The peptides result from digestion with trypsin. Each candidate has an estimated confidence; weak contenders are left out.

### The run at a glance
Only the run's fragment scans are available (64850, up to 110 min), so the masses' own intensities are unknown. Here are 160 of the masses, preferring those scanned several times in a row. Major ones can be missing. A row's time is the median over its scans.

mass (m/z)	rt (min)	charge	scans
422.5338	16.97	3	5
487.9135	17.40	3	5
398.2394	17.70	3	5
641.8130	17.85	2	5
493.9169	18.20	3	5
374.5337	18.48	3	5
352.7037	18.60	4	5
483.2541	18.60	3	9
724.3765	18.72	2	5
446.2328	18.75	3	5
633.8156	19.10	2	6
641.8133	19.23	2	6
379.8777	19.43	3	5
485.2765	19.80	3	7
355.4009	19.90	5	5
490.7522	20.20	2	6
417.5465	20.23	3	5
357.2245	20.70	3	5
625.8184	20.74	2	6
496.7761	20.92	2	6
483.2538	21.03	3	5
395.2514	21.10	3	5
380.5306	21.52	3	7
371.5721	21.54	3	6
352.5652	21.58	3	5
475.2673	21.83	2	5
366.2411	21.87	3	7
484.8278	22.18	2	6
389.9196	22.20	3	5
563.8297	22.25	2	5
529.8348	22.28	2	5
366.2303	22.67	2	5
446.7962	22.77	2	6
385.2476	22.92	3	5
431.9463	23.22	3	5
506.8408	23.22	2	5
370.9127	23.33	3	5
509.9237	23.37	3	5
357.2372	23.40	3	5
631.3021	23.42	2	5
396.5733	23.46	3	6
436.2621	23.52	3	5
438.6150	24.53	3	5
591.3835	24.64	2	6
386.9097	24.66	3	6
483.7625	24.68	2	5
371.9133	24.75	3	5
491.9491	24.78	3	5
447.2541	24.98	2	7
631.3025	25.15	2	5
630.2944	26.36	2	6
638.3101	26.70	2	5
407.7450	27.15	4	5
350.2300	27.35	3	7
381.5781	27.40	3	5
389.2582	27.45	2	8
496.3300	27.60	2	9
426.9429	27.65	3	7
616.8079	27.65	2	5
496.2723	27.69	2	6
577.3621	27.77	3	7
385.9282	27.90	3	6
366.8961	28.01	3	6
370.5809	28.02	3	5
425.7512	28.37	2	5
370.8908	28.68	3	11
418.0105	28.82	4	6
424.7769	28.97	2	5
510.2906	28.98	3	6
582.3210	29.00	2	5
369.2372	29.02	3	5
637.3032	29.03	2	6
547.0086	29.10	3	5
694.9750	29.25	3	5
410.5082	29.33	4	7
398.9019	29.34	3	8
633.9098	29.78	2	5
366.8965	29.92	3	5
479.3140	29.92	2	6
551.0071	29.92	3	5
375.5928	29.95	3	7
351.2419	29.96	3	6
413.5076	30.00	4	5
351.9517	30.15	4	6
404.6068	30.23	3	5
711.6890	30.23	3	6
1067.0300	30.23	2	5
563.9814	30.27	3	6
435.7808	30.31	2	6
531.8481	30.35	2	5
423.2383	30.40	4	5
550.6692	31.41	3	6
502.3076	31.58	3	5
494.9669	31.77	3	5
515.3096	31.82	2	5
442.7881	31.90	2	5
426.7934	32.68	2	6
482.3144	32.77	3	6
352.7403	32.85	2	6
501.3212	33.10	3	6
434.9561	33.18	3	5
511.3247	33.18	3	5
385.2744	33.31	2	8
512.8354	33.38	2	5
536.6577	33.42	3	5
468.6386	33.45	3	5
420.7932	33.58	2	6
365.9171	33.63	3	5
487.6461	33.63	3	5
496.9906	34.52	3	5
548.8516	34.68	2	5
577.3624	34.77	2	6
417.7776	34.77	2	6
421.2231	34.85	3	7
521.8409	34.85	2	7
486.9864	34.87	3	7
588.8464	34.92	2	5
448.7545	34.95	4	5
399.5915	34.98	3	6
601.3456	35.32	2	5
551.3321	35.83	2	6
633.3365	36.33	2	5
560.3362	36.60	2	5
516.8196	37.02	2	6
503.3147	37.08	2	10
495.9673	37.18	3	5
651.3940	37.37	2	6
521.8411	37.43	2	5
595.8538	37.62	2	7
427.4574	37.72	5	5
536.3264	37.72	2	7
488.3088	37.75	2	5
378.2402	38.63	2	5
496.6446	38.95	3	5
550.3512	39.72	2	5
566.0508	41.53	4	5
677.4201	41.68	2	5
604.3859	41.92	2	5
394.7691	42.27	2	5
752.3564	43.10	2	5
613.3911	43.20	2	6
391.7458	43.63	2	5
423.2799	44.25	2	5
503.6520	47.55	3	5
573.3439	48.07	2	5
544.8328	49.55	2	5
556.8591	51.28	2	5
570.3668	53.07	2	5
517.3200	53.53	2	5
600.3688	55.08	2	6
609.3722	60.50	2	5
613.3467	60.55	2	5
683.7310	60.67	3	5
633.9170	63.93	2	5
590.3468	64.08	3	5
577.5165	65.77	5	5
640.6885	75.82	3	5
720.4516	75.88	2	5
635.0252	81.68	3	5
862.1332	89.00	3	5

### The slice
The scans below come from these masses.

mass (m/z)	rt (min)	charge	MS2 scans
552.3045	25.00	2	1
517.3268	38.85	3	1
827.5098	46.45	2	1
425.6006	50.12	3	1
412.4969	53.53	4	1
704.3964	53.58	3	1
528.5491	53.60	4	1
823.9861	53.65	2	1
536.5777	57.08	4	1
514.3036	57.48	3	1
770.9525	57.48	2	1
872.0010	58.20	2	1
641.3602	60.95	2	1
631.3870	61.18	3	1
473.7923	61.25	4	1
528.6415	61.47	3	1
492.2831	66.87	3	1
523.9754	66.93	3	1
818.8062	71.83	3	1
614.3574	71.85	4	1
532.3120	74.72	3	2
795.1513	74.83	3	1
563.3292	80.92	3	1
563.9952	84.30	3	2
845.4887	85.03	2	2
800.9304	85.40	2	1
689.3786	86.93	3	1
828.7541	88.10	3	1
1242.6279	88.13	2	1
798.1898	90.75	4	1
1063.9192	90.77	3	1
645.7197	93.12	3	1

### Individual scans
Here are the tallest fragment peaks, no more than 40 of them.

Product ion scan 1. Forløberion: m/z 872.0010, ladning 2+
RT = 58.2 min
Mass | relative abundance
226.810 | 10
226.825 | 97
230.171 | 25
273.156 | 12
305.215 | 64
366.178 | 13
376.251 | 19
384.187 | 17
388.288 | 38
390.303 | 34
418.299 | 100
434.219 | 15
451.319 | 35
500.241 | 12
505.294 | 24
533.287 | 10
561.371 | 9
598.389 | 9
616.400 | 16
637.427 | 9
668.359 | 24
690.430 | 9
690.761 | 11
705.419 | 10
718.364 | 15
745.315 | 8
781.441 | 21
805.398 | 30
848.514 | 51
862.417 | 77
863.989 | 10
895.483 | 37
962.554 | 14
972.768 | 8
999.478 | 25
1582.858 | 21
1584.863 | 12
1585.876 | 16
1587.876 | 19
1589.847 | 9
Peak labels: 451.319 = y1, 848.514 = y6, 962.554 = y7, 376.251 = b1, 505.294 = b2, 668.359 = b3, 781.441 = b4, 895.483 = b5, 305.215 = cleaved tag
Peptide: [+304.2071]-AEYLNPGGSVK[+304.2071] 0.99

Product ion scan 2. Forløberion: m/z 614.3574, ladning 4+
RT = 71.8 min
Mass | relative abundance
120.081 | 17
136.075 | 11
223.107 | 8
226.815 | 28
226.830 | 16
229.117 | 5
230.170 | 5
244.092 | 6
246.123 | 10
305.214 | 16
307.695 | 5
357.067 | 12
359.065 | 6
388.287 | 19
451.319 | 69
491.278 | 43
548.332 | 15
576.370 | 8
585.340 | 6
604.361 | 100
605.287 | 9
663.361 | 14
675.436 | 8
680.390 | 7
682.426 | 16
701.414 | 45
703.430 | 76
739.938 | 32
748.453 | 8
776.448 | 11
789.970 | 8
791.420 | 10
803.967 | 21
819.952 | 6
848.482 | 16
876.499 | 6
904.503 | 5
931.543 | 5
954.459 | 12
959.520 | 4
Peak labels: 451.319 = y1, 307.695 = y2++, 701.414 = y3, 848.482 = y4, 819.952 = y8++, 876.499 = y9++, 491.278 = b2, 604.361 = b3, 703.430 = b4, 931.543 = b6, 682.426 = b7++, 739.938 = b8++, 803.967 = b9++, 959.520 = y5-NH3, 576.370 = a3, 675.436 = a4, 229.117 = internal LD, 244.092 = internal DQ, 548.332 = internal DK[+304.2071], 663.361 = internal DK[+304.2071]D, 776.448 = internal LDK[+304.2071]D, 791.420 = internal DK[+304.2071]DQ, 120.081 = imm(F), 136.075 = imm(Y), 305.214 = cleaved tag
Peptide: [+304.2071]-GELVLDK[+304.2071]DQFSYK[+304.2071] 0.99

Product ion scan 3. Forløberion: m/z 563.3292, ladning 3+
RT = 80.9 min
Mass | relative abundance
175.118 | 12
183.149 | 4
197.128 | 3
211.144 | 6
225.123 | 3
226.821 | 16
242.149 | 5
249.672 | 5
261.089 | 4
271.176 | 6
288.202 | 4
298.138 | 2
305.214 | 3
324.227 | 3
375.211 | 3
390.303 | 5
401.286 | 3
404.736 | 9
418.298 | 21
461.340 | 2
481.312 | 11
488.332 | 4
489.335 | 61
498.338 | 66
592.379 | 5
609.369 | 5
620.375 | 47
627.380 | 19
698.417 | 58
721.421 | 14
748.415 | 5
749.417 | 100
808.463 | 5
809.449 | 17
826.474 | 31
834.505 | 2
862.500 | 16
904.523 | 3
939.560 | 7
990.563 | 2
Peak labels: 175.118 = y1, 288.202 = y2, 401.286 = y3, 498.338 = y4, 249.672 = y4++, 627.380 = y5, 698.417 = y6, 826.474 = y7, 939.560 = y8, 418.298 = b1, 489.335 = b2, 620.375 = b3, 749.417 = b4, 862.500 = b5, 990.563 = b6, 271.176 = y2-NH3, 481.312 = y4-NH3, 609.369 = y5-H2O, 808.463 = y7-H2O, 809.449 = y7-NH3, 404.736 = y7-H2O++, 390.303 = a1, 461.340 = a2, 592.379 = a3, 721.421 = a4, 834.505 = a5, 183.149 = internal PI-CO, 211.144 = internal PI, 242.149 = internal LQ, 261.089 = internal ME, 298.138 = internal AEP, 324.227 = internal PII, 305.214 = cleaved tag
Peptide: [+304.2071]-LAMELQAEPIIR 0.99

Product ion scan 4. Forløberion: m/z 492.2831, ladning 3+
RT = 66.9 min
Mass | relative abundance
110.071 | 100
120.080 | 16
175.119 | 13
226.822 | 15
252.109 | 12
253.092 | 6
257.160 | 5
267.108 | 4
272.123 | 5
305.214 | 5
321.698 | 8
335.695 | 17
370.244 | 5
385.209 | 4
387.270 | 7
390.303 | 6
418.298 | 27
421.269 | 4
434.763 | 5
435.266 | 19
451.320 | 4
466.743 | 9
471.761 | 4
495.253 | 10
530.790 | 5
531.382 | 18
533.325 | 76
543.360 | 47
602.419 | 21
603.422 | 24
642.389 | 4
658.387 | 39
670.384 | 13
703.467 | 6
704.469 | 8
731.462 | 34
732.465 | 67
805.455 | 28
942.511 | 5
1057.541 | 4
Peak labels: 175.119 = y1, 387.270 = y3, 543.360 = y5, 658.387 = y6, 805.455 = y7, 942.511 = y8, 471.761 = y8++, 1057.541 = y9, 418.298 = b1, 533.325 = b2, 670.384 = b3, 335.695 = b3++, 466.743 = b5++, 495.253 = b6++, 257.160 = y2-NH3, 370.244 = y3-NH3, 390.303 = a1, 642.389 = a3, 253.092 = internal DH, 272.123 = internal DGV, 385.209 = internal DGVL, 110.071 = imm(H), 120.080 = imm(F), 305.214 = cleaved tag
Peptide: [+304.2071]-LDHFDGVLVR 0.99

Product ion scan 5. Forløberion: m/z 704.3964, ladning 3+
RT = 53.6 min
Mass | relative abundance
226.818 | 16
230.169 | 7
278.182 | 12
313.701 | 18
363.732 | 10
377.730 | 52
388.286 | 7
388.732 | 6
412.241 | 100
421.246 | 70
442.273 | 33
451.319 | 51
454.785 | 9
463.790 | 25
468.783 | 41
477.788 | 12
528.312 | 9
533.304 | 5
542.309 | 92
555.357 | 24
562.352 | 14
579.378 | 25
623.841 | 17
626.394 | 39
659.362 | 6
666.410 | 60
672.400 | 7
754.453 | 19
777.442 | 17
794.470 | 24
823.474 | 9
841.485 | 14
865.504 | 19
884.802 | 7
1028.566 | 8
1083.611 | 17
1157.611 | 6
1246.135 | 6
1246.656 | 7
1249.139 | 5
Peak labels: 451.319 = y1, 579.378 = y2, 666.410 = y3, 794.470 = y4, 865.504 = y5, 1028.566 = y6, 1157.611 = y7, 442.273 = b1, 555.357 = b2, 278.182 = b2++, 626.394 = b3, 313.701 = b3++, 754.453 = b4, 377.730 = b4++, 841.485 = b5, 421.246 = b5++, 477.788 = b6++, 1083.611 = b7, 542.309 = b7++, 623.841 = b8++, 659.362 = b9++, 562.352 = y2-NH3, 777.442 = y4-NH3, 388.732 = y4-H2O++, 823.474 = b5-H2O, 412.241 = b5-H2O++, 468.783 = b6-H2O++, 533.304 = b7-H2O++
Peptide: [+304.2071]-HLAQSIEYAQSQK[+304.2071] 0.99

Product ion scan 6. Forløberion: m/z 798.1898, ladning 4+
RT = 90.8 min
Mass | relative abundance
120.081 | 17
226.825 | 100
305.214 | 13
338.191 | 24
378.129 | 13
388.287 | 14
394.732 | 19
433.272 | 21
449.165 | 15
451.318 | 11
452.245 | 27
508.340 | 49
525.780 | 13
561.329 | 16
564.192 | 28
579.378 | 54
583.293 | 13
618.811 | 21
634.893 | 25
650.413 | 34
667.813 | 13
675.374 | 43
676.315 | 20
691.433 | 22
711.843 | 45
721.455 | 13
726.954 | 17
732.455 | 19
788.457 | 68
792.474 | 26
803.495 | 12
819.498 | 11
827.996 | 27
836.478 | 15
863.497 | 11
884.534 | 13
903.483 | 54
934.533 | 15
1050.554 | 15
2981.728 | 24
Peak labels: 451.318 = y1, 508.340 = y2, 579.378 = y3, 650.413 = y4, 721.455 = y5, 836.478 = y6, 634.893 = y7++, 691.433 = y8++, 726.954 = y9++, 792.474 = y10++, 827.996 = y11++, 884.534 = y12++, 433.272 = b1, 561.329 = b2, 675.374 = b3, 788.457 = b4, 903.483 = b5, 1050.554 = b6, 378.129 = internal DFD, 449.165 = internal DFDA, 732.455 = internal ALK[+304.2071]D, 120.081 = imm(F), 305.214 = cleaved tag
Peptide: [+304.2071]-QQNIDFDADALAMALK[+304.2071]DAAAGK[+304.2071] 0.99

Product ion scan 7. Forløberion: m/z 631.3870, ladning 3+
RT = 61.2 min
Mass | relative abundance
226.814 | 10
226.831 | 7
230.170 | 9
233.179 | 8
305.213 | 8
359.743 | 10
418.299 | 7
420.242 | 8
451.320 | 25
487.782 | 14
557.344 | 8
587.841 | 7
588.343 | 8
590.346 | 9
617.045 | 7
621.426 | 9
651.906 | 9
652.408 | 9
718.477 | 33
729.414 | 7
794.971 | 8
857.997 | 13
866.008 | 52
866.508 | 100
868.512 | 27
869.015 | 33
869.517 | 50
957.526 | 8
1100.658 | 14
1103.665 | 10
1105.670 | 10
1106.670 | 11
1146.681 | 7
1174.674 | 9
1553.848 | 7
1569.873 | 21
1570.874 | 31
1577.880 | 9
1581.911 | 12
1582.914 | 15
Peak labels: 451.320 = y1, 621.426 = y3, 718.477 = y4, 359.743 = y4++, 651.906 = y9++, 418.299 = b1, 590.346 = b3, 487.782 = b6++, 1174.674 = b8, 587.841 = b8++, 729.414 = b4-NH3, 957.526 = b6-NH3, 1146.681 = a8, 305.213 = cleaved tag, 588.343 = b8++ 13C, 652.408 = y9++ 13C
Peptide: [+304.2071]-LGDRVEVTPGLK[+304.2071] 0.99

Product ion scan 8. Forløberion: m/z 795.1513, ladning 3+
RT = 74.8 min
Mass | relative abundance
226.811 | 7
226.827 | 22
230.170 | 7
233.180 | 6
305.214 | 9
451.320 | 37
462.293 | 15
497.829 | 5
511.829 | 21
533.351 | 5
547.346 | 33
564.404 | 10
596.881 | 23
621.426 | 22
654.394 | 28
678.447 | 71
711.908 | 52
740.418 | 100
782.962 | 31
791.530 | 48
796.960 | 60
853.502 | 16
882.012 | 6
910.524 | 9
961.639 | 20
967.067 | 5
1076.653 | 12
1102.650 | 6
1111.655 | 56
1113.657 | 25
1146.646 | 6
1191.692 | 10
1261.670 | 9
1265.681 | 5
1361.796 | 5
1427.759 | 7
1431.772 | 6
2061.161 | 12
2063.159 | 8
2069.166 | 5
Peak labels: 451.320 = y1, 564.404 = y2, 621.426 = y3, 678.447 = y4, 791.530 = y5, 961.639 = y7, 1191.692 = y9, 1361.796 = y11, 462.293 = b3++, 511.829 = b4++, 547.346 = b5++, 596.881 = b6++, 654.394 = b7++, 711.908 = b8++, 740.418 = b9++, 796.960 = b10++, 853.502 = b11++, 882.012 = b12++, 910.524 = b13++, 967.067 = b14++, 305.214 = cleaved tag
Peptide: [+304.2071]-GK[+304.2071]EVAVDDGILGGLK[+304.2071] 0.99

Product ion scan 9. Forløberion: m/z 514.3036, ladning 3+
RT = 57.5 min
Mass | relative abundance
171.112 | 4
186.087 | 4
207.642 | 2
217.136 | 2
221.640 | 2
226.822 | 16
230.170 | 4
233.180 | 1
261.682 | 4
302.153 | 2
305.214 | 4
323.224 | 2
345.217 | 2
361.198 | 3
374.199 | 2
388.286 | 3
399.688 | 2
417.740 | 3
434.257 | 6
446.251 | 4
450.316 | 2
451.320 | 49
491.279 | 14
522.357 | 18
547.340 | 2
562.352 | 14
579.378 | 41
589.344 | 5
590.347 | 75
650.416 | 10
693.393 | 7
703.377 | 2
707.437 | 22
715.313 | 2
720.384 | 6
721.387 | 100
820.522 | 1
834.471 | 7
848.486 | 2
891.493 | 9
Peak labels: 451.320 = y1, 522.357 = y2, 261.682 = y2++, 579.378 = y3, 650.416 = y4, 707.437 = y5, 820.522 = y6, 434.257 = b1, 491.279 = b2, 590.347 = b3, 721.387 = b4, 834.471 = b5, 891.493 = b6, 703.377 = b4-H2O, 562.352 = a3, 693.393 = a4, 171.112 = internal IG, 186.087 = internal GAG, 302.153 = internal MIG, 305.214 = cleaved tag
Peptide: [+304.2071]-EGVMIGAGAK[+304.2071] 0.99

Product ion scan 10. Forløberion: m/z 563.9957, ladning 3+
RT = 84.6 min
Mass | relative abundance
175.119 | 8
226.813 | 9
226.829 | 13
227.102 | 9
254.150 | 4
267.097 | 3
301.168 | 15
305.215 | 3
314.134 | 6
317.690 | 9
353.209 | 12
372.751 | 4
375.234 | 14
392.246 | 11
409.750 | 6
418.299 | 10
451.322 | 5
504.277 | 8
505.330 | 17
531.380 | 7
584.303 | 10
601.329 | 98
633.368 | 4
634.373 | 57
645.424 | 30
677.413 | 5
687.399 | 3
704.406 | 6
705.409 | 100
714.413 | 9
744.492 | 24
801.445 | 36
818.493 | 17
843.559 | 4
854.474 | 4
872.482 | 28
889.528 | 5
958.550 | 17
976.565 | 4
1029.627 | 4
Peak labels: 175.119 = y1, 375.234 = y3, 504.277 = y4, 601.329 = y5, 301.168 = y5++, 714.413 = y6, 801.445 = y7, 872.482 = y8, 392.246 = b1, 505.330 = b2, 634.373 = b3, 705.409 = b4, 818.493 = b5, 889.528 = b6, 976.565 = b7, 584.303 = y5-NH3, 854.474 = y8-H2O, 687.399 = b4-H2O, 958.550 = b7-H2O, 677.413 = a4, 227.102 = internal PE, 314.134 = internal PES, 305.215 = cleaved tag
Peptide: [+304.2071]-SIEALASLPESLR 0.99

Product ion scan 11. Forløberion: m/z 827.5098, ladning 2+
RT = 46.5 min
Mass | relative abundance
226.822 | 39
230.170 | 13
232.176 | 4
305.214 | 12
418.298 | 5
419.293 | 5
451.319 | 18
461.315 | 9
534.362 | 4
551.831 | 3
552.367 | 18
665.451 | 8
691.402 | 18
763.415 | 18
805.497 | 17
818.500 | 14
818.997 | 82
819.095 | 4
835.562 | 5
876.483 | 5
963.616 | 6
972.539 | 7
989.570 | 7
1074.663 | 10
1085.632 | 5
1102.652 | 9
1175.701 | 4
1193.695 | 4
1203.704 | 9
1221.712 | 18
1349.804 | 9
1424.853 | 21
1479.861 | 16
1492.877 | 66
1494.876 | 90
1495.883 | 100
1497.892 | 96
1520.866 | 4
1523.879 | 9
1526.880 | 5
Peak labels: 451.319 = y1, 552.367 = y2, 665.451 = y3, 835.562 = y5, 963.616 = y6, 1193.695 = y8, 461.315 = b1, 691.402 = b3, 876.483 = b5, 989.570 = b6, 1102.652 = b7, 551.831 = b7++, 1203.704 = b8, 1175.701 = y8-H2O, 972.539 = b6-NH3, 1085.632 = b7-NH3, 534.362 = a2, 1074.663 = a7, 818.500 = parent-H2O++, 818.997 = parent-NH3++, 305.214 = cleaved tag
Peptide: [+304.2071]-RTEQGLITK[+304.2071] 0.99

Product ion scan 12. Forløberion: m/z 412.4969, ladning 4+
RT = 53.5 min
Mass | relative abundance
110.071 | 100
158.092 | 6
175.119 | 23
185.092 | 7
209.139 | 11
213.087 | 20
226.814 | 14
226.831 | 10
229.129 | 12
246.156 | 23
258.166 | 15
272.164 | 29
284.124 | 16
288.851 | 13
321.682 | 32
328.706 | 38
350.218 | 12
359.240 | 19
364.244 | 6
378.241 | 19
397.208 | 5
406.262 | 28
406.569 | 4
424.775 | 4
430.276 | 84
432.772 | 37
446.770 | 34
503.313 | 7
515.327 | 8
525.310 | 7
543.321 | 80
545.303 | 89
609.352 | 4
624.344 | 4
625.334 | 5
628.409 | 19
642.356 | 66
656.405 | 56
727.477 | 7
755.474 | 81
Peak labels: 175.119 = y1, 246.156 = y2, 359.240 = y3, 430.276 = y4, 545.303 = y5, 642.356 = y6, 321.682 = y6++, 406.262 = b1, 543.321 = b2, 272.164 = b2++, 656.405 = b3, 328.706 = b3++, 755.474 = b4, 378.241 = b4++, 446.770 = b5++, 503.313 = b6++, 609.352 = b8++, 406.569 = b8+++, 158.092 = y1-NH3, 229.129 = y2-NH3, 624.344 = y6-H2O, 625.334 = y6-NH3, 525.310 = b2-H2O, 515.327 = a2, 628.409 = a3, 727.477 = a4, 185.092 = internal PD-CO, 213.087 = internal PD, 284.124 = internal PDA, 350.218 = internal HIV, 397.208 = internal LPDA, 110.071 = imm(H)
Peptide: [+304.2071]-THIVHLPDAIAR 0.99

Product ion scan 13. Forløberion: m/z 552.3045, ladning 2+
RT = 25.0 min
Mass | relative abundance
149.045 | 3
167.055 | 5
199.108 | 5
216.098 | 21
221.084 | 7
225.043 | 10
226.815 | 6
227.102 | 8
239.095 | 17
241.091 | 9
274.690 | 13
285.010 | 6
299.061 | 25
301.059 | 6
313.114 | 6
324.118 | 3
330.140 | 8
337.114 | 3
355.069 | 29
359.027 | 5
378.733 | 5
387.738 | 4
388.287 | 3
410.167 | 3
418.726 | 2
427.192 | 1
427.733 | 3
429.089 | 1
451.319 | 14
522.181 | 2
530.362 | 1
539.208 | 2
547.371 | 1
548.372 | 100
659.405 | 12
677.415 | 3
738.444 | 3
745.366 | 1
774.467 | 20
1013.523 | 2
Peak labels: 451.319 = y1, 548.372 = y2, 677.415 = y3, 774.467 = y4, 387.738 = y4++, 216.098 = b2, 330.140 = b3, 427.192 = b4, 530.362 = y2-H2O, 659.405 = y3-H2O, 378.733 = y4-H2O++, 313.114 = b3-NH3, 410.167 = b4-NH3, 539.208 = b5-NH3, 199.108 = internal PE-CO, 227.102 = internal PE
Peptide: TNNPEPK[+304.2071] 0.99

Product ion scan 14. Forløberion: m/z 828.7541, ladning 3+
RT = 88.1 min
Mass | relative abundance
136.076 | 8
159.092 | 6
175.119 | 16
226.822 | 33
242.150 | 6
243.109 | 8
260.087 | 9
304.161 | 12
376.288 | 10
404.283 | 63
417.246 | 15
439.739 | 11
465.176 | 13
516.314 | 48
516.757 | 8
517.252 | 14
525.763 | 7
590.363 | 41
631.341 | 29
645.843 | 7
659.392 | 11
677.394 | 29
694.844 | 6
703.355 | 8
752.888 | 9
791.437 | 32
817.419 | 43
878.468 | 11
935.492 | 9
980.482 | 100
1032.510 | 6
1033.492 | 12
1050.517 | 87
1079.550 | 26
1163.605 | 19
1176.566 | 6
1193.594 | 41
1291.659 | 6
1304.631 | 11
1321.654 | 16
Peak labels: 175.119 = y1, 304.161 = y2, 417.246 = y3, 516.314 = y4, 631.341 = y5, 817.419 = y6, 980.482 = y7, 1079.550 = y8, 1193.594 = y9, 1321.654 = y10, 404.283 = b1, 590.363 = b2, 677.394 = b3, 791.437 = b4, 878.468 = b5, 935.492 = b6, 1050.517 = b7, 1163.605 = b8, 1291.659 = b9, 1176.566 = y9-NH3, 1304.631 = y10-NH3, 1032.510 = b7-H2O, 1033.492 = b7-NH3, 376.288 = a1, 242.150 = internal LQ, 243.109 = internal QN, 260.087 = internal SGD, 465.176 = internal YWD, 136.076 = imm(Y), 159.092 = imm(W)
Peptide: [+304.2071]-VWSNSGDLQNVYWDVLER 0.99

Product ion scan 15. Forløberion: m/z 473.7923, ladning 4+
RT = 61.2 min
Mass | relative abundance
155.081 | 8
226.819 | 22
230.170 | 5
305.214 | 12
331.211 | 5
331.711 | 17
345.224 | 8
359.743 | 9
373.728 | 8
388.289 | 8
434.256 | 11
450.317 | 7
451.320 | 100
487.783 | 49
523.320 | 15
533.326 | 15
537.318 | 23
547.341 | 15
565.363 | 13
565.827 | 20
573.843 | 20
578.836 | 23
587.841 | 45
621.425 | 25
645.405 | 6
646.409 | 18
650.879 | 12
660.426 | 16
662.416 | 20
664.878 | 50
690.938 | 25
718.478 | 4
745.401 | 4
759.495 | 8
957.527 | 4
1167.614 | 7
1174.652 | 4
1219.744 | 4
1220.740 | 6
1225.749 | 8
The same neutral mass as scan 7, at another charge and at about the same time. Recurring here: scan 7's b6++, b8++, y1, y3, y4 and y4++.
Peak labels: 451.320 = y1, 621.425 = y3, 718.478 = y4, 359.743 = y4++, 373.728 = b4++, 487.783 = b6++, 537.318 = b7++, 587.841 = b8++, 664.878 = b10++, 957.527 = b6-NH3, 578.836 = b8-H2O++, 155.081 = internal PG, 305.214 = cleaved tag
Peptide: [+304.2071]-LGDRVEVTPGLK[+304.2071] 0.98

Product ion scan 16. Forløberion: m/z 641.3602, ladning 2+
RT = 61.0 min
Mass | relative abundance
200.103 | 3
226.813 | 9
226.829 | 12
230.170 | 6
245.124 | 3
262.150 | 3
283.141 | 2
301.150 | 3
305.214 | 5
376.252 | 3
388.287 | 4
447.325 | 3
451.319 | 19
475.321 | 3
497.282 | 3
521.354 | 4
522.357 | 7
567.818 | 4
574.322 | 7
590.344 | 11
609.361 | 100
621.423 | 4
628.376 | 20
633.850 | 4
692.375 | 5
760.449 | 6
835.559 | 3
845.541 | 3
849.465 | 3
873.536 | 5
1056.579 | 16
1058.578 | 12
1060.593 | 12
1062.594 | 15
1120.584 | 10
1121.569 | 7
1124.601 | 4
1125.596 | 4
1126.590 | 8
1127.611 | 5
Peak labels: 262.150 = y2, 692.375 = y6, 475.321 = b2, 590.344 = b3, 760.449 = b5, 873.536 = b6, 245.124 = y2-NH3, 628.376 = y6-CH4SO, 447.325 = a2, 845.541 = a6, 609.361 = parent-CH4SO++, 305.214 = cleaved tag
Peptide: [+304.2071]-GIDLGLM[+15.9949]SR 0.90

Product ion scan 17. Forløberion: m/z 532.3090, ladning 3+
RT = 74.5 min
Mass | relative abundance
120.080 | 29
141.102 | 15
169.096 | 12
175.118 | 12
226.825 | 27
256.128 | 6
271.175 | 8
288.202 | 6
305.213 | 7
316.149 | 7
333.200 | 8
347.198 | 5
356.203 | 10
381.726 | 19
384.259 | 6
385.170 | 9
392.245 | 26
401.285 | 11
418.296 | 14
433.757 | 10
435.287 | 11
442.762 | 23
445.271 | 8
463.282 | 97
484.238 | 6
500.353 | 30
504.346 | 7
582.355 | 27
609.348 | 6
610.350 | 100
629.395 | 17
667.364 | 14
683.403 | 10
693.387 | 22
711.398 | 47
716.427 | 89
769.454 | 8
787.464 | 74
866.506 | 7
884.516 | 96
Peak labels: 175.118 = y1, 288.202 = y2, 401.285 = y3, 500.353 = y4, 629.395 = y5, 716.427 = y6, 787.464 = y7, 884.516 = y8, 442.762 = y8++, 392.245 = b1, 463.282 = b2, 610.350 = b3, 711.398 = b4, 271.175 = y2-NH3, 384.259 = y3-NH3, 769.454 = y7-H2O, 866.506 = y8-H2O, 433.757 = y8-H2O++, 445.271 = b2-H2O, 693.387 = b4-H2O, 435.287 = a2, 582.355 = a3, 683.403 = a4, 141.102 = internal PA-CO, 169.096 = internal PA, 256.128 = internal PAS, 316.149 = internal SEV, 385.170 = internal PASE, 484.238 = internal PASEV, 120.080 = imm(F), 305.213 = cleaved tag
Peptide: [+304.2071]-SAFTPASEVLLR 0.99

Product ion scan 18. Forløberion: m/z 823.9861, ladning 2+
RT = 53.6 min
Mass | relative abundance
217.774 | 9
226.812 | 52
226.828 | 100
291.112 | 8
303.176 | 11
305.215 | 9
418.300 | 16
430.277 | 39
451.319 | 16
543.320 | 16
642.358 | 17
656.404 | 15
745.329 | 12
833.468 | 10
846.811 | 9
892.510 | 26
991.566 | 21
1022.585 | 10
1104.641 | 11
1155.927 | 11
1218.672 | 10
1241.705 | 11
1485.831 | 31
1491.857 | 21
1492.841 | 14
Same neutral mass as scan 12, in a different charge state and at about the same time. Shared peaks include scan 12's b2, b3, y4 and y6.
Peak labels: 430.277 = y4, 642.358 = y6, 991.566 = y9, 1104.641 = y10, 1241.705 = y11, 543.320 = b2, 656.404 = b3, 305.215 = cleaved tag
Peptide: [+304.2071]-THIVHLPDAIAR 0.99

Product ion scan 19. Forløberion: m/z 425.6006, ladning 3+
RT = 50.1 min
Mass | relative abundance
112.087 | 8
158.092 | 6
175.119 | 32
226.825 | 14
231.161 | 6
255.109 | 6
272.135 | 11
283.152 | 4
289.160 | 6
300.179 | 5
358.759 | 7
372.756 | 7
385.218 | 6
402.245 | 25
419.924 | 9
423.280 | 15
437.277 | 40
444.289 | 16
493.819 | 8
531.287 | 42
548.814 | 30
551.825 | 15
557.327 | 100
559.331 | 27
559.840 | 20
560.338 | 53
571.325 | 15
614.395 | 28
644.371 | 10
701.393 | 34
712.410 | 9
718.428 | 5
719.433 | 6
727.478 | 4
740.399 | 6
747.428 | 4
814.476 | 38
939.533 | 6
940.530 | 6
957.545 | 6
Peak labels: 175.119 = y1, 289.160 = y2, 402.245 = y3, 531.287 = y4, 644.371 = y5, 701.393 = y6, 814.476 = y7, 231.161 = b1++, 372.756 = b4++, 437.277 = b5++, 493.819 = b6++, 158.092 = y1-NH3, 272.135 = y2-NH3, 385.218 = y3-NH3, 614.395 = b3-NH3, 727.478 = b4-NH3, 419.924 = parent-NH3+++, 112.087 = imm(R-NH3)
Peptide: [+304.2071]-RLGIEINR 0.99

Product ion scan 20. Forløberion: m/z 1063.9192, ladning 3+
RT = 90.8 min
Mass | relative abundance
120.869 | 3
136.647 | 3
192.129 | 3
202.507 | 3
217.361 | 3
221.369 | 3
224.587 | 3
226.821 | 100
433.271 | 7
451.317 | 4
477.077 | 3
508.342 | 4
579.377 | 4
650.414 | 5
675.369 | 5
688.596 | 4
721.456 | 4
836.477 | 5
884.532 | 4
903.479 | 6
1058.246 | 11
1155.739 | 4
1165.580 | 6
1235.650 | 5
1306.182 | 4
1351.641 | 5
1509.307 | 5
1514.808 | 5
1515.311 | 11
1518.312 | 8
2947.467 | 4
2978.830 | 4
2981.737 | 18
Same neutral mass as scan 6, at another charge and at about the same time. Recurring here: that scan's b5, y1, y2, y3, y4, y5, y6 and y12++.
Peak labels: 451.317 = y1, 508.342 = y2, 579.377 = y3, 650.414 = y4, 721.456 = y5, 836.477 = y6, 884.532 = y12++, 433.271 = b1, 675.369 = b3, 903.479 = b5, 1165.580 = b7, 1351.641 = b9, 1306.182 = b19++, 1058.246 = parent-NH3+++
Peptide: [+304.2071]-QQNIDFDADALAMALK[+304.2071]DAAAGK[+304.2071] 0.99

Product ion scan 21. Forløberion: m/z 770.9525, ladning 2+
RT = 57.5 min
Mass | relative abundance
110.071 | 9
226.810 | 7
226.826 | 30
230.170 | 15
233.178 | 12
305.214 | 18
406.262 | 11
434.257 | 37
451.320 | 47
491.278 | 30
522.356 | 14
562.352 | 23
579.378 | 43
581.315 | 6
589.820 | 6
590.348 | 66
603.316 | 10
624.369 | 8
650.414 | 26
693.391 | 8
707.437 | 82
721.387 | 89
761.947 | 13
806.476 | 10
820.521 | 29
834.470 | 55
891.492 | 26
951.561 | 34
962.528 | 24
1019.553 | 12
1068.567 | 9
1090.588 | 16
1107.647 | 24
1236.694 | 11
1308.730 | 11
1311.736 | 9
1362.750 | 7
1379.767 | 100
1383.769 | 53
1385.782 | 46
Same neutral mass as scan 9, at another charge and at about the same time. The peaks in common include scan 9's b5, b6, y1, y2, y3, y4, y5 and y6.
Peak labels: 451.320 = y1, 522.356 = y2, 579.378 = y3, 650.414 = y4, 707.437 = y5, 820.521 = y6, 951.561 = y7, 1107.647 = y9, 434.257 = b1, 491.278 = b2, 590.348 = b3, 721.387 = b4, 834.470 = b5, 891.492 = b6, 962.528 = b7, 1019.553 = b8, 1090.588 = b9, 406.262 = a1, 562.352 = a3, 693.391 = a4, 806.476 = a5, 761.947 = parent-H2O++, 305.214 = cleaved tag
Peptide: [+304.2071]-EGVMIGAGAK[+304.2071] 0.99

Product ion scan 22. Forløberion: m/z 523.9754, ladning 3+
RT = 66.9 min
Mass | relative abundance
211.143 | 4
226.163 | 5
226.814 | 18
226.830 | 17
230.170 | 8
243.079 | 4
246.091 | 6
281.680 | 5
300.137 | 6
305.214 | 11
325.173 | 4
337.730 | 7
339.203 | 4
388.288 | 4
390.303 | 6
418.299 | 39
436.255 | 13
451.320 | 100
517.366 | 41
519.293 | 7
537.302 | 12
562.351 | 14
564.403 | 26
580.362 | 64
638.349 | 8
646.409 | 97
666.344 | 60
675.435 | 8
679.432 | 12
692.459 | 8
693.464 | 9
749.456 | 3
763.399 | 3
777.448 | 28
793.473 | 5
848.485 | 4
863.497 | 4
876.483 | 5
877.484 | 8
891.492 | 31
Peak labels: 451.320 = y1, 226.163 = y1++, 580.362 = y2, 679.432 = y3, 793.473 = y4, 418.299 = b1, 517.366 = b2, 646.409 = b3, 777.448 = b4, 891.492 = b5, 562.351 = y2-H2O, 281.680 = y2-H2O++, 390.303 = a1, 749.456 = a4, 863.497 = a5, 246.091 = internal MN, 305.214 = cleaved tag
Peptide: [+304.2071]-LVEMNVEK[+304.2071] 0.99
Probably co-isolated: [+304.2071]-MTEPIQIK[+304.2071], charge 3, m/z 523.32; its peaks: 537.302 = b2, 564.403 = y2, 666.344 = b3, 692.459 = y3, 763.399 = b4, 876.483 = b5

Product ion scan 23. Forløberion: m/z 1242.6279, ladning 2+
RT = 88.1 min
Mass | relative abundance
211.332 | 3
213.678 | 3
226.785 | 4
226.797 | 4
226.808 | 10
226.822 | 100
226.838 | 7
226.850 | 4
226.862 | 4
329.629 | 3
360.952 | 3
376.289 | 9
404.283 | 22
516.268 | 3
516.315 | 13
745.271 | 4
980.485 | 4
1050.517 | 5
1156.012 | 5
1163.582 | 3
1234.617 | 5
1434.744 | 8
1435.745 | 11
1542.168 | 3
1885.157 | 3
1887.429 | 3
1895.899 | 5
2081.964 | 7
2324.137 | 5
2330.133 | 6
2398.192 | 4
Same neutral mass as scan 14, in a different charge state and at about the same time. The peaks in common include scan 14's b1, b7, y4 and y7.
Peak labels: 516.315 = y4, 980.485 = y7, 1434.744 = y11, 404.283 = b1, 1050.517 = b7, 376.289 = a1, 1435.745 = y11 13C
Peptide: [+304.2071]-VWSNSGDLQNVYWDVLER 0.90

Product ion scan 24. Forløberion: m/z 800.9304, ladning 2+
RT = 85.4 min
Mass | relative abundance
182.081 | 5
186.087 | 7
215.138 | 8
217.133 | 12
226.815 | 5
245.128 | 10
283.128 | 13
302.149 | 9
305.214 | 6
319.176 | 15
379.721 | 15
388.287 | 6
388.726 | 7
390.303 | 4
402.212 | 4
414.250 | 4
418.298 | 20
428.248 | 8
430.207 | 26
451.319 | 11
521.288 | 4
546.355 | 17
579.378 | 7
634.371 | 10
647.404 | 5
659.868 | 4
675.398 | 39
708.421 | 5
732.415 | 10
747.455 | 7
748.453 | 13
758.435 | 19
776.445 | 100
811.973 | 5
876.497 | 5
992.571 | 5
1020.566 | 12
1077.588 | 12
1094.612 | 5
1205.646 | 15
Peak labels: 182.081 = y1, 283.128 = y2, 418.298 = b1, 546.355 = b2, 675.398 = b3, 776.445 = b4, 1020.566 = b6, 1077.588 = b7, 1205.646 = b8, 758.435 = b4-H2O, 390.303 = a1, 647.404 = a3, 748.453 = a4, 992.571 = a6, 186.087 = internal GQ, 215.138 = internal LT, 217.133 = internal PF-CO, 245.128 = internal PF, 302.149 = internal PFG, 430.207 = internal PFGQ, 305.214 = cleaved tag
Peptide: [+304.2071]-LQETPFGQLTY 0.99

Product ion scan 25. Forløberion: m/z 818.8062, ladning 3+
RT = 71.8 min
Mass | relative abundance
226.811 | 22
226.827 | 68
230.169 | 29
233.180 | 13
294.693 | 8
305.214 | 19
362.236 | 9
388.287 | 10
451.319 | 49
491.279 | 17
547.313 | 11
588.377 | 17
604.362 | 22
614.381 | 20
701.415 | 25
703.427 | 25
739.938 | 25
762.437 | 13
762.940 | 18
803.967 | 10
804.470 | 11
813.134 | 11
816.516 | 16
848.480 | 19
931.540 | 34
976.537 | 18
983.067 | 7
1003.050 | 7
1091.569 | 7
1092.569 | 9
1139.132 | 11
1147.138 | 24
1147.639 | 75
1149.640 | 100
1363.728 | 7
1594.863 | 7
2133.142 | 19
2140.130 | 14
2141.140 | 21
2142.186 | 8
The same neutral mass as scan 2, at another charge and at about the same time. Recurring here: that scan's b3, b4, b6, b8++, b9++, y1, y3 and y4.
Peak labels: 451.319 = y1, 614.381 = y2, 701.415 = y3, 848.480 = y4, 976.537 = y5, 1091.569 = y6, 762.437 = y7++, 362.236 = b1, 491.279 = b2, 604.362 = b3, 703.427 = b4, 816.516 = b5, 931.540 = b6, 739.938 = b8++, 803.967 = b9++, 813.134 = parent-NH3+++, 305.214 = cleaved tag, 762.940 = y7++ 13C, 804.470 = b9++ 13C, 1092.569 = y6 13C
Peptide: [+304.2071]-GELVLDK[+304.2071]DQFSYK[+304.2071] 0.99

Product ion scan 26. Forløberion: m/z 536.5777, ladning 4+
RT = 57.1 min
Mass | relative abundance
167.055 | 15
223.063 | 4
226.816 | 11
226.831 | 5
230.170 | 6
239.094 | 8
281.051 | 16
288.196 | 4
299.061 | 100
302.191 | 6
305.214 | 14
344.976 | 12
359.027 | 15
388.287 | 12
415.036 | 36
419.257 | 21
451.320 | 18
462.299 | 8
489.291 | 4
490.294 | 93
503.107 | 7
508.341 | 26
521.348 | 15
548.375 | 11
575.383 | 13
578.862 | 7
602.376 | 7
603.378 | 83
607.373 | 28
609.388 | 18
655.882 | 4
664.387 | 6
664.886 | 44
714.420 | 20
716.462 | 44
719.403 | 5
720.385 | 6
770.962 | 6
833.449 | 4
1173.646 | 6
Peak labels: 451.320 = y1, 508.341 = y2, 609.388 = y3, 521.348 = y4++, 578.862 = y5++, 607.373 = y6++, 664.886 = y7++, 714.420 = y8++, 770.962 = y9++, 419.257 = b1, 490.294 = b2, 603.378 = b3, 716.462 = b4, 655.882 = y7-H2O++, 462.299 = a2, 575.383 = a3, 720.385 = internal DGDK[+304.2071], 305.214 = cleaved tag
Peptide: [+304.2071]-NAILVDGDK[+304.2071]TGK[+304.2071] 0.99

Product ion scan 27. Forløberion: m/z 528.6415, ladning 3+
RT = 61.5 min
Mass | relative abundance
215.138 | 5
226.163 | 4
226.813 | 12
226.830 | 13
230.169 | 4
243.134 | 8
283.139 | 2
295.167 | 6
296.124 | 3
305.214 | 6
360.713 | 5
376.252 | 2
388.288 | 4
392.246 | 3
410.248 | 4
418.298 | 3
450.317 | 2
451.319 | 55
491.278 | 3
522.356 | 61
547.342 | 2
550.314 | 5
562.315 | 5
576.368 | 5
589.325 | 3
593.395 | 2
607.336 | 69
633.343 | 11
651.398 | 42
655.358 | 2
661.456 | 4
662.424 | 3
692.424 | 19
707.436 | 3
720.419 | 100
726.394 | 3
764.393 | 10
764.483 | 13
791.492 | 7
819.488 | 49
Peak labels: 451.319 = y1, 226.163 = y1++, 522.356 = y2, 593.395 = y3, 707.436 = y4, 491.278 = b2, 562.315 = b3, 764.393 = b5, 576.368 = y3-NH3, 392.246 = a1, 305.214 = cleaved tag
Peptide: [+304.2071]-DAAAMINAAK[+304.2071] 0.99

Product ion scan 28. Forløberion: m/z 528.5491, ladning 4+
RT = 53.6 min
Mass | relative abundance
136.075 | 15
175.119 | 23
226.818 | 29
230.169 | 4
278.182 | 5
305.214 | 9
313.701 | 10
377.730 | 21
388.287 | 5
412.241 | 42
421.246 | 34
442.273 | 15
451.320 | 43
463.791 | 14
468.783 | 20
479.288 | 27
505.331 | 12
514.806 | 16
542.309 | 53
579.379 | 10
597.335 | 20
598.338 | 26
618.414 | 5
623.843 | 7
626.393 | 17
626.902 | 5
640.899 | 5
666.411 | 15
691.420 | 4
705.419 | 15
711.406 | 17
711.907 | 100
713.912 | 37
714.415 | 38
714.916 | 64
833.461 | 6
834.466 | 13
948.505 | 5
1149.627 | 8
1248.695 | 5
The same neutral mass as scan 5, at another charge and at about the same time. The peaks in common include that scan's b3++, b4++, b5++, b7++, b8++, y1, y2 and y3.
Peak labels: 451.320 = y1, 579.379 = y2, 666.411 = y3, 442.273 = b1, 278.182 = b2++, 626.393 = b3, 313.701 = b3++, 377.730 = b4++, 421.246 = b5++, 542.309 = b7++, 623.843 = b8++, 412.241 = b5-H2O++, 468.783 = b6-H2O++, 136.075 = imm(Y), 305.214 = cleaved tag
Peptide: [+304.2071]-HLAQSIEYAQSQK[+304.2071] 0.99

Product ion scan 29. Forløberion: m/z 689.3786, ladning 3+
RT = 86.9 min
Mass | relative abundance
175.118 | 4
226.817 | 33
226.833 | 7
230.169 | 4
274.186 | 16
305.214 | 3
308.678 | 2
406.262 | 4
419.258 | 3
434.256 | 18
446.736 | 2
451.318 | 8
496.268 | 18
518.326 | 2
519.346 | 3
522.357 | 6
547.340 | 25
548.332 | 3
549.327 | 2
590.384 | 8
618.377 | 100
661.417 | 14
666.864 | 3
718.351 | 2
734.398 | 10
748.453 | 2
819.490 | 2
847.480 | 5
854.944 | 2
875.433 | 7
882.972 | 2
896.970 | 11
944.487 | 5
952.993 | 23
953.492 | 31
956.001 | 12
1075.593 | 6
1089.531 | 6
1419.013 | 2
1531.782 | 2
Peak labels: 175.118 = y1, 274.186 = y2, 308.678 = y5++, 446.736 = y7++, 496.268 = y8++, 666.864 = y11++, 419.258 = b1, 518.326 = b2, 734.398 = b4, 847.480 = b5, 1075.593 = b7, 896.970 = b13++, 875.433 = y7-NH3, 1089.531 = y9-NH3, 1531.782 = y13-NH3, 819.490 = a5, 305.214 = cleaved tag
Peptide: [+304.2071]-NVSELLDVFERGEVR 0.99

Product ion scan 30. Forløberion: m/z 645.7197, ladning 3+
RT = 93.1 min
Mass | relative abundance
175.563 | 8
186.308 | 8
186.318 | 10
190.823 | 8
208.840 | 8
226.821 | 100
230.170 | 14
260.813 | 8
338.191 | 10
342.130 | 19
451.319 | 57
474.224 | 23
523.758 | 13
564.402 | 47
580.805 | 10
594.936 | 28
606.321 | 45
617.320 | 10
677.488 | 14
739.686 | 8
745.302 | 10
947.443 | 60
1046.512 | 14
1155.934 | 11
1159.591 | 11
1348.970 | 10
Peak labels: 451.319 = y1, 564.402 = y2, 677.488 = y3, 606.321 = b2, 947.443 = b5, 1046.512 = b6, 1159.591 = b7, 342.130 = internal PED
Peptide: [+304.2071]-DWPEDVLVLIK[+304.2071] 0.99

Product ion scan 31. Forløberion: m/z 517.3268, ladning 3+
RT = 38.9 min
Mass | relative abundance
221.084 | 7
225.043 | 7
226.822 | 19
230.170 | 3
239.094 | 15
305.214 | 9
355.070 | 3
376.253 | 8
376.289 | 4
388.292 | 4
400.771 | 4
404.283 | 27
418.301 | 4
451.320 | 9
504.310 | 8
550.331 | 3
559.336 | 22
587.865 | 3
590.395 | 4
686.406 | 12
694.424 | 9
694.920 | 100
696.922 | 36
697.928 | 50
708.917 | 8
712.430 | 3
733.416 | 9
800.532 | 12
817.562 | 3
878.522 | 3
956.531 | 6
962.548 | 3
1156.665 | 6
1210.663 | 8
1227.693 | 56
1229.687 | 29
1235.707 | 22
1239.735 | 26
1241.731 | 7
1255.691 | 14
Peak labels: 451.320 = y1, 817.562 = y4, 587.865 = y7++, 376.253 = b1, 504.310 = b2, 733.416 = b4, 550.331 = b7++, 590.395 = y2-NH3, 800.532 = y4-NH3, 400.771 = y4-NH3++, 305.214 = cleaved tag
Peptide: [+304.2071]-AQTQPLRK[+304.2071] 0.90

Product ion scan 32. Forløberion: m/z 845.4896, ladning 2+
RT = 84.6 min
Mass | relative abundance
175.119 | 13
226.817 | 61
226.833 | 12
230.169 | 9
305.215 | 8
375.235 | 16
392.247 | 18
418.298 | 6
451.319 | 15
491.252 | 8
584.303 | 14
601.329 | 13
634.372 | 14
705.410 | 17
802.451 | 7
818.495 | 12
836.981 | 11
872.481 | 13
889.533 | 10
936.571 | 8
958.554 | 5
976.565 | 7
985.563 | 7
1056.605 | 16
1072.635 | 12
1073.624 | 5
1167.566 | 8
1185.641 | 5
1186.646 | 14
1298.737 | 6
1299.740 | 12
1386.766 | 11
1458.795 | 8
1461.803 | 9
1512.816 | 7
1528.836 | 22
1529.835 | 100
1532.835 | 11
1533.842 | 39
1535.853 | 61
The same neutral mass as scan 10, at another charge and at about the same time. Shared peaks include that scan's b4, b5, b6, b7, y1, y3, y5 and y8.
Peak labels: 175.119 = y1, 375.235 = y3, 601.329 = y5, 872.481 = y8, 985.563 = y9, 1056.605 = y10, 1185.641 = y11, 1298.737 = y12, 392.247 = b1, 634.372 = b3, 705.410 = b4, 818.495 = b5, 889.533 = b6, 976.565 = b7, 584.303 = y5-NH3, 958.554 = b7-H2O, 836.981 = parent-NH3++, 305.215 = cleaved tag
Peptide: [+304.2071]-SIEALASLPESLR 0.99

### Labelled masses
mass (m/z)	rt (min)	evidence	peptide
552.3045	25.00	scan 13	TNNPEPK[+304.2071]
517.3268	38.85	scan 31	[+304.2071]-AQTQPLRK[+304.2071]
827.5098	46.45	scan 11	[+304.2071]-RTEQGLITK[+304.2071]
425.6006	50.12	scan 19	[+304.2071]-RLGIEINR
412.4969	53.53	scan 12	[+304.2071]-THIVHLPDAIAR
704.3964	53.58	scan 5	[+304.2071]-HLAQSIEYAQSQK[+304.2071]
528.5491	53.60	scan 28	[+304.2071]-HLAQSIEYAQSQK[+304.2071]
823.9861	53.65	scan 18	[+304.2071]-THIVHLPDAIAR
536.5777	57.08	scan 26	[+304.2071]-NAILVDGDK[+304.2071]TGK[+304.2071]
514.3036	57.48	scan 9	[+304.2071]-EGVMIGAGAK[+304.2071]
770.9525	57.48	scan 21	[+304.2071]-EGVMIGAGAK[+304.2071]
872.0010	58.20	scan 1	[+304.2071]-AEYLNPGGSVK[+304.2071]
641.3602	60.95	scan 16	[+304.2071]-GIDLGLM[+15.9949]SR
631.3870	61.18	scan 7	[+304.2071]-LGDRVEVTPGLK[+304.2071]
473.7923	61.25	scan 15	[+304.2071]-LGDRVEVTPGLK[+304.2071]
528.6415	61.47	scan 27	[+304.2071]-DAAAMINAAK[+304.2071]
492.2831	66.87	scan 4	[+304.2071]-LDHFDGVLVR
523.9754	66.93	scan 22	[+304.2071]-LVEMNVEK[+304.2071]
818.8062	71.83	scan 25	[+304.2071]-GELVLDK[+304.2071]DQFSYK[+304.2071]
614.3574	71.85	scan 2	[+304.2071]-GELVLDK[+304.2071]DQFSYK[+304.2071]
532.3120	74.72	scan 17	[+304.2071]-SAFTPASEVLLR
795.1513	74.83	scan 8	[+304.2071]-GK[+304.2071]EVAVDDGILGGLK[+304.2071]
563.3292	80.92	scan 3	[+304.2071]-LAMELQAEPIIR
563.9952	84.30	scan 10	[+304.2071]-SIEALASLPESLR
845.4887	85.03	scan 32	[+304.2071]-SIEALASLPESLR
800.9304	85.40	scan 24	[+304.2071]-LQETPFGQLTY
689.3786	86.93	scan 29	[+304.2071]-NVSELLDVFERGEVR
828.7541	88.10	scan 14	[+304.2071]-VWSNSGDLQNVYWDVLER
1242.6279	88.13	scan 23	[+304.2071]-VWSNSGDLQNVYWDVLER
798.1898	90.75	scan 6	[+304.2071]-QQNIDFDADALAMALK[+304.2071]DAAAGK[+304.2071]
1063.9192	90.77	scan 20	[+304.2071]-QQNIDFDADALAMALK[+304.2071]DAAAGK[+304.2071]
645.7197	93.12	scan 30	[+304.2071]-DWPEDVLVLIK[+304.2071]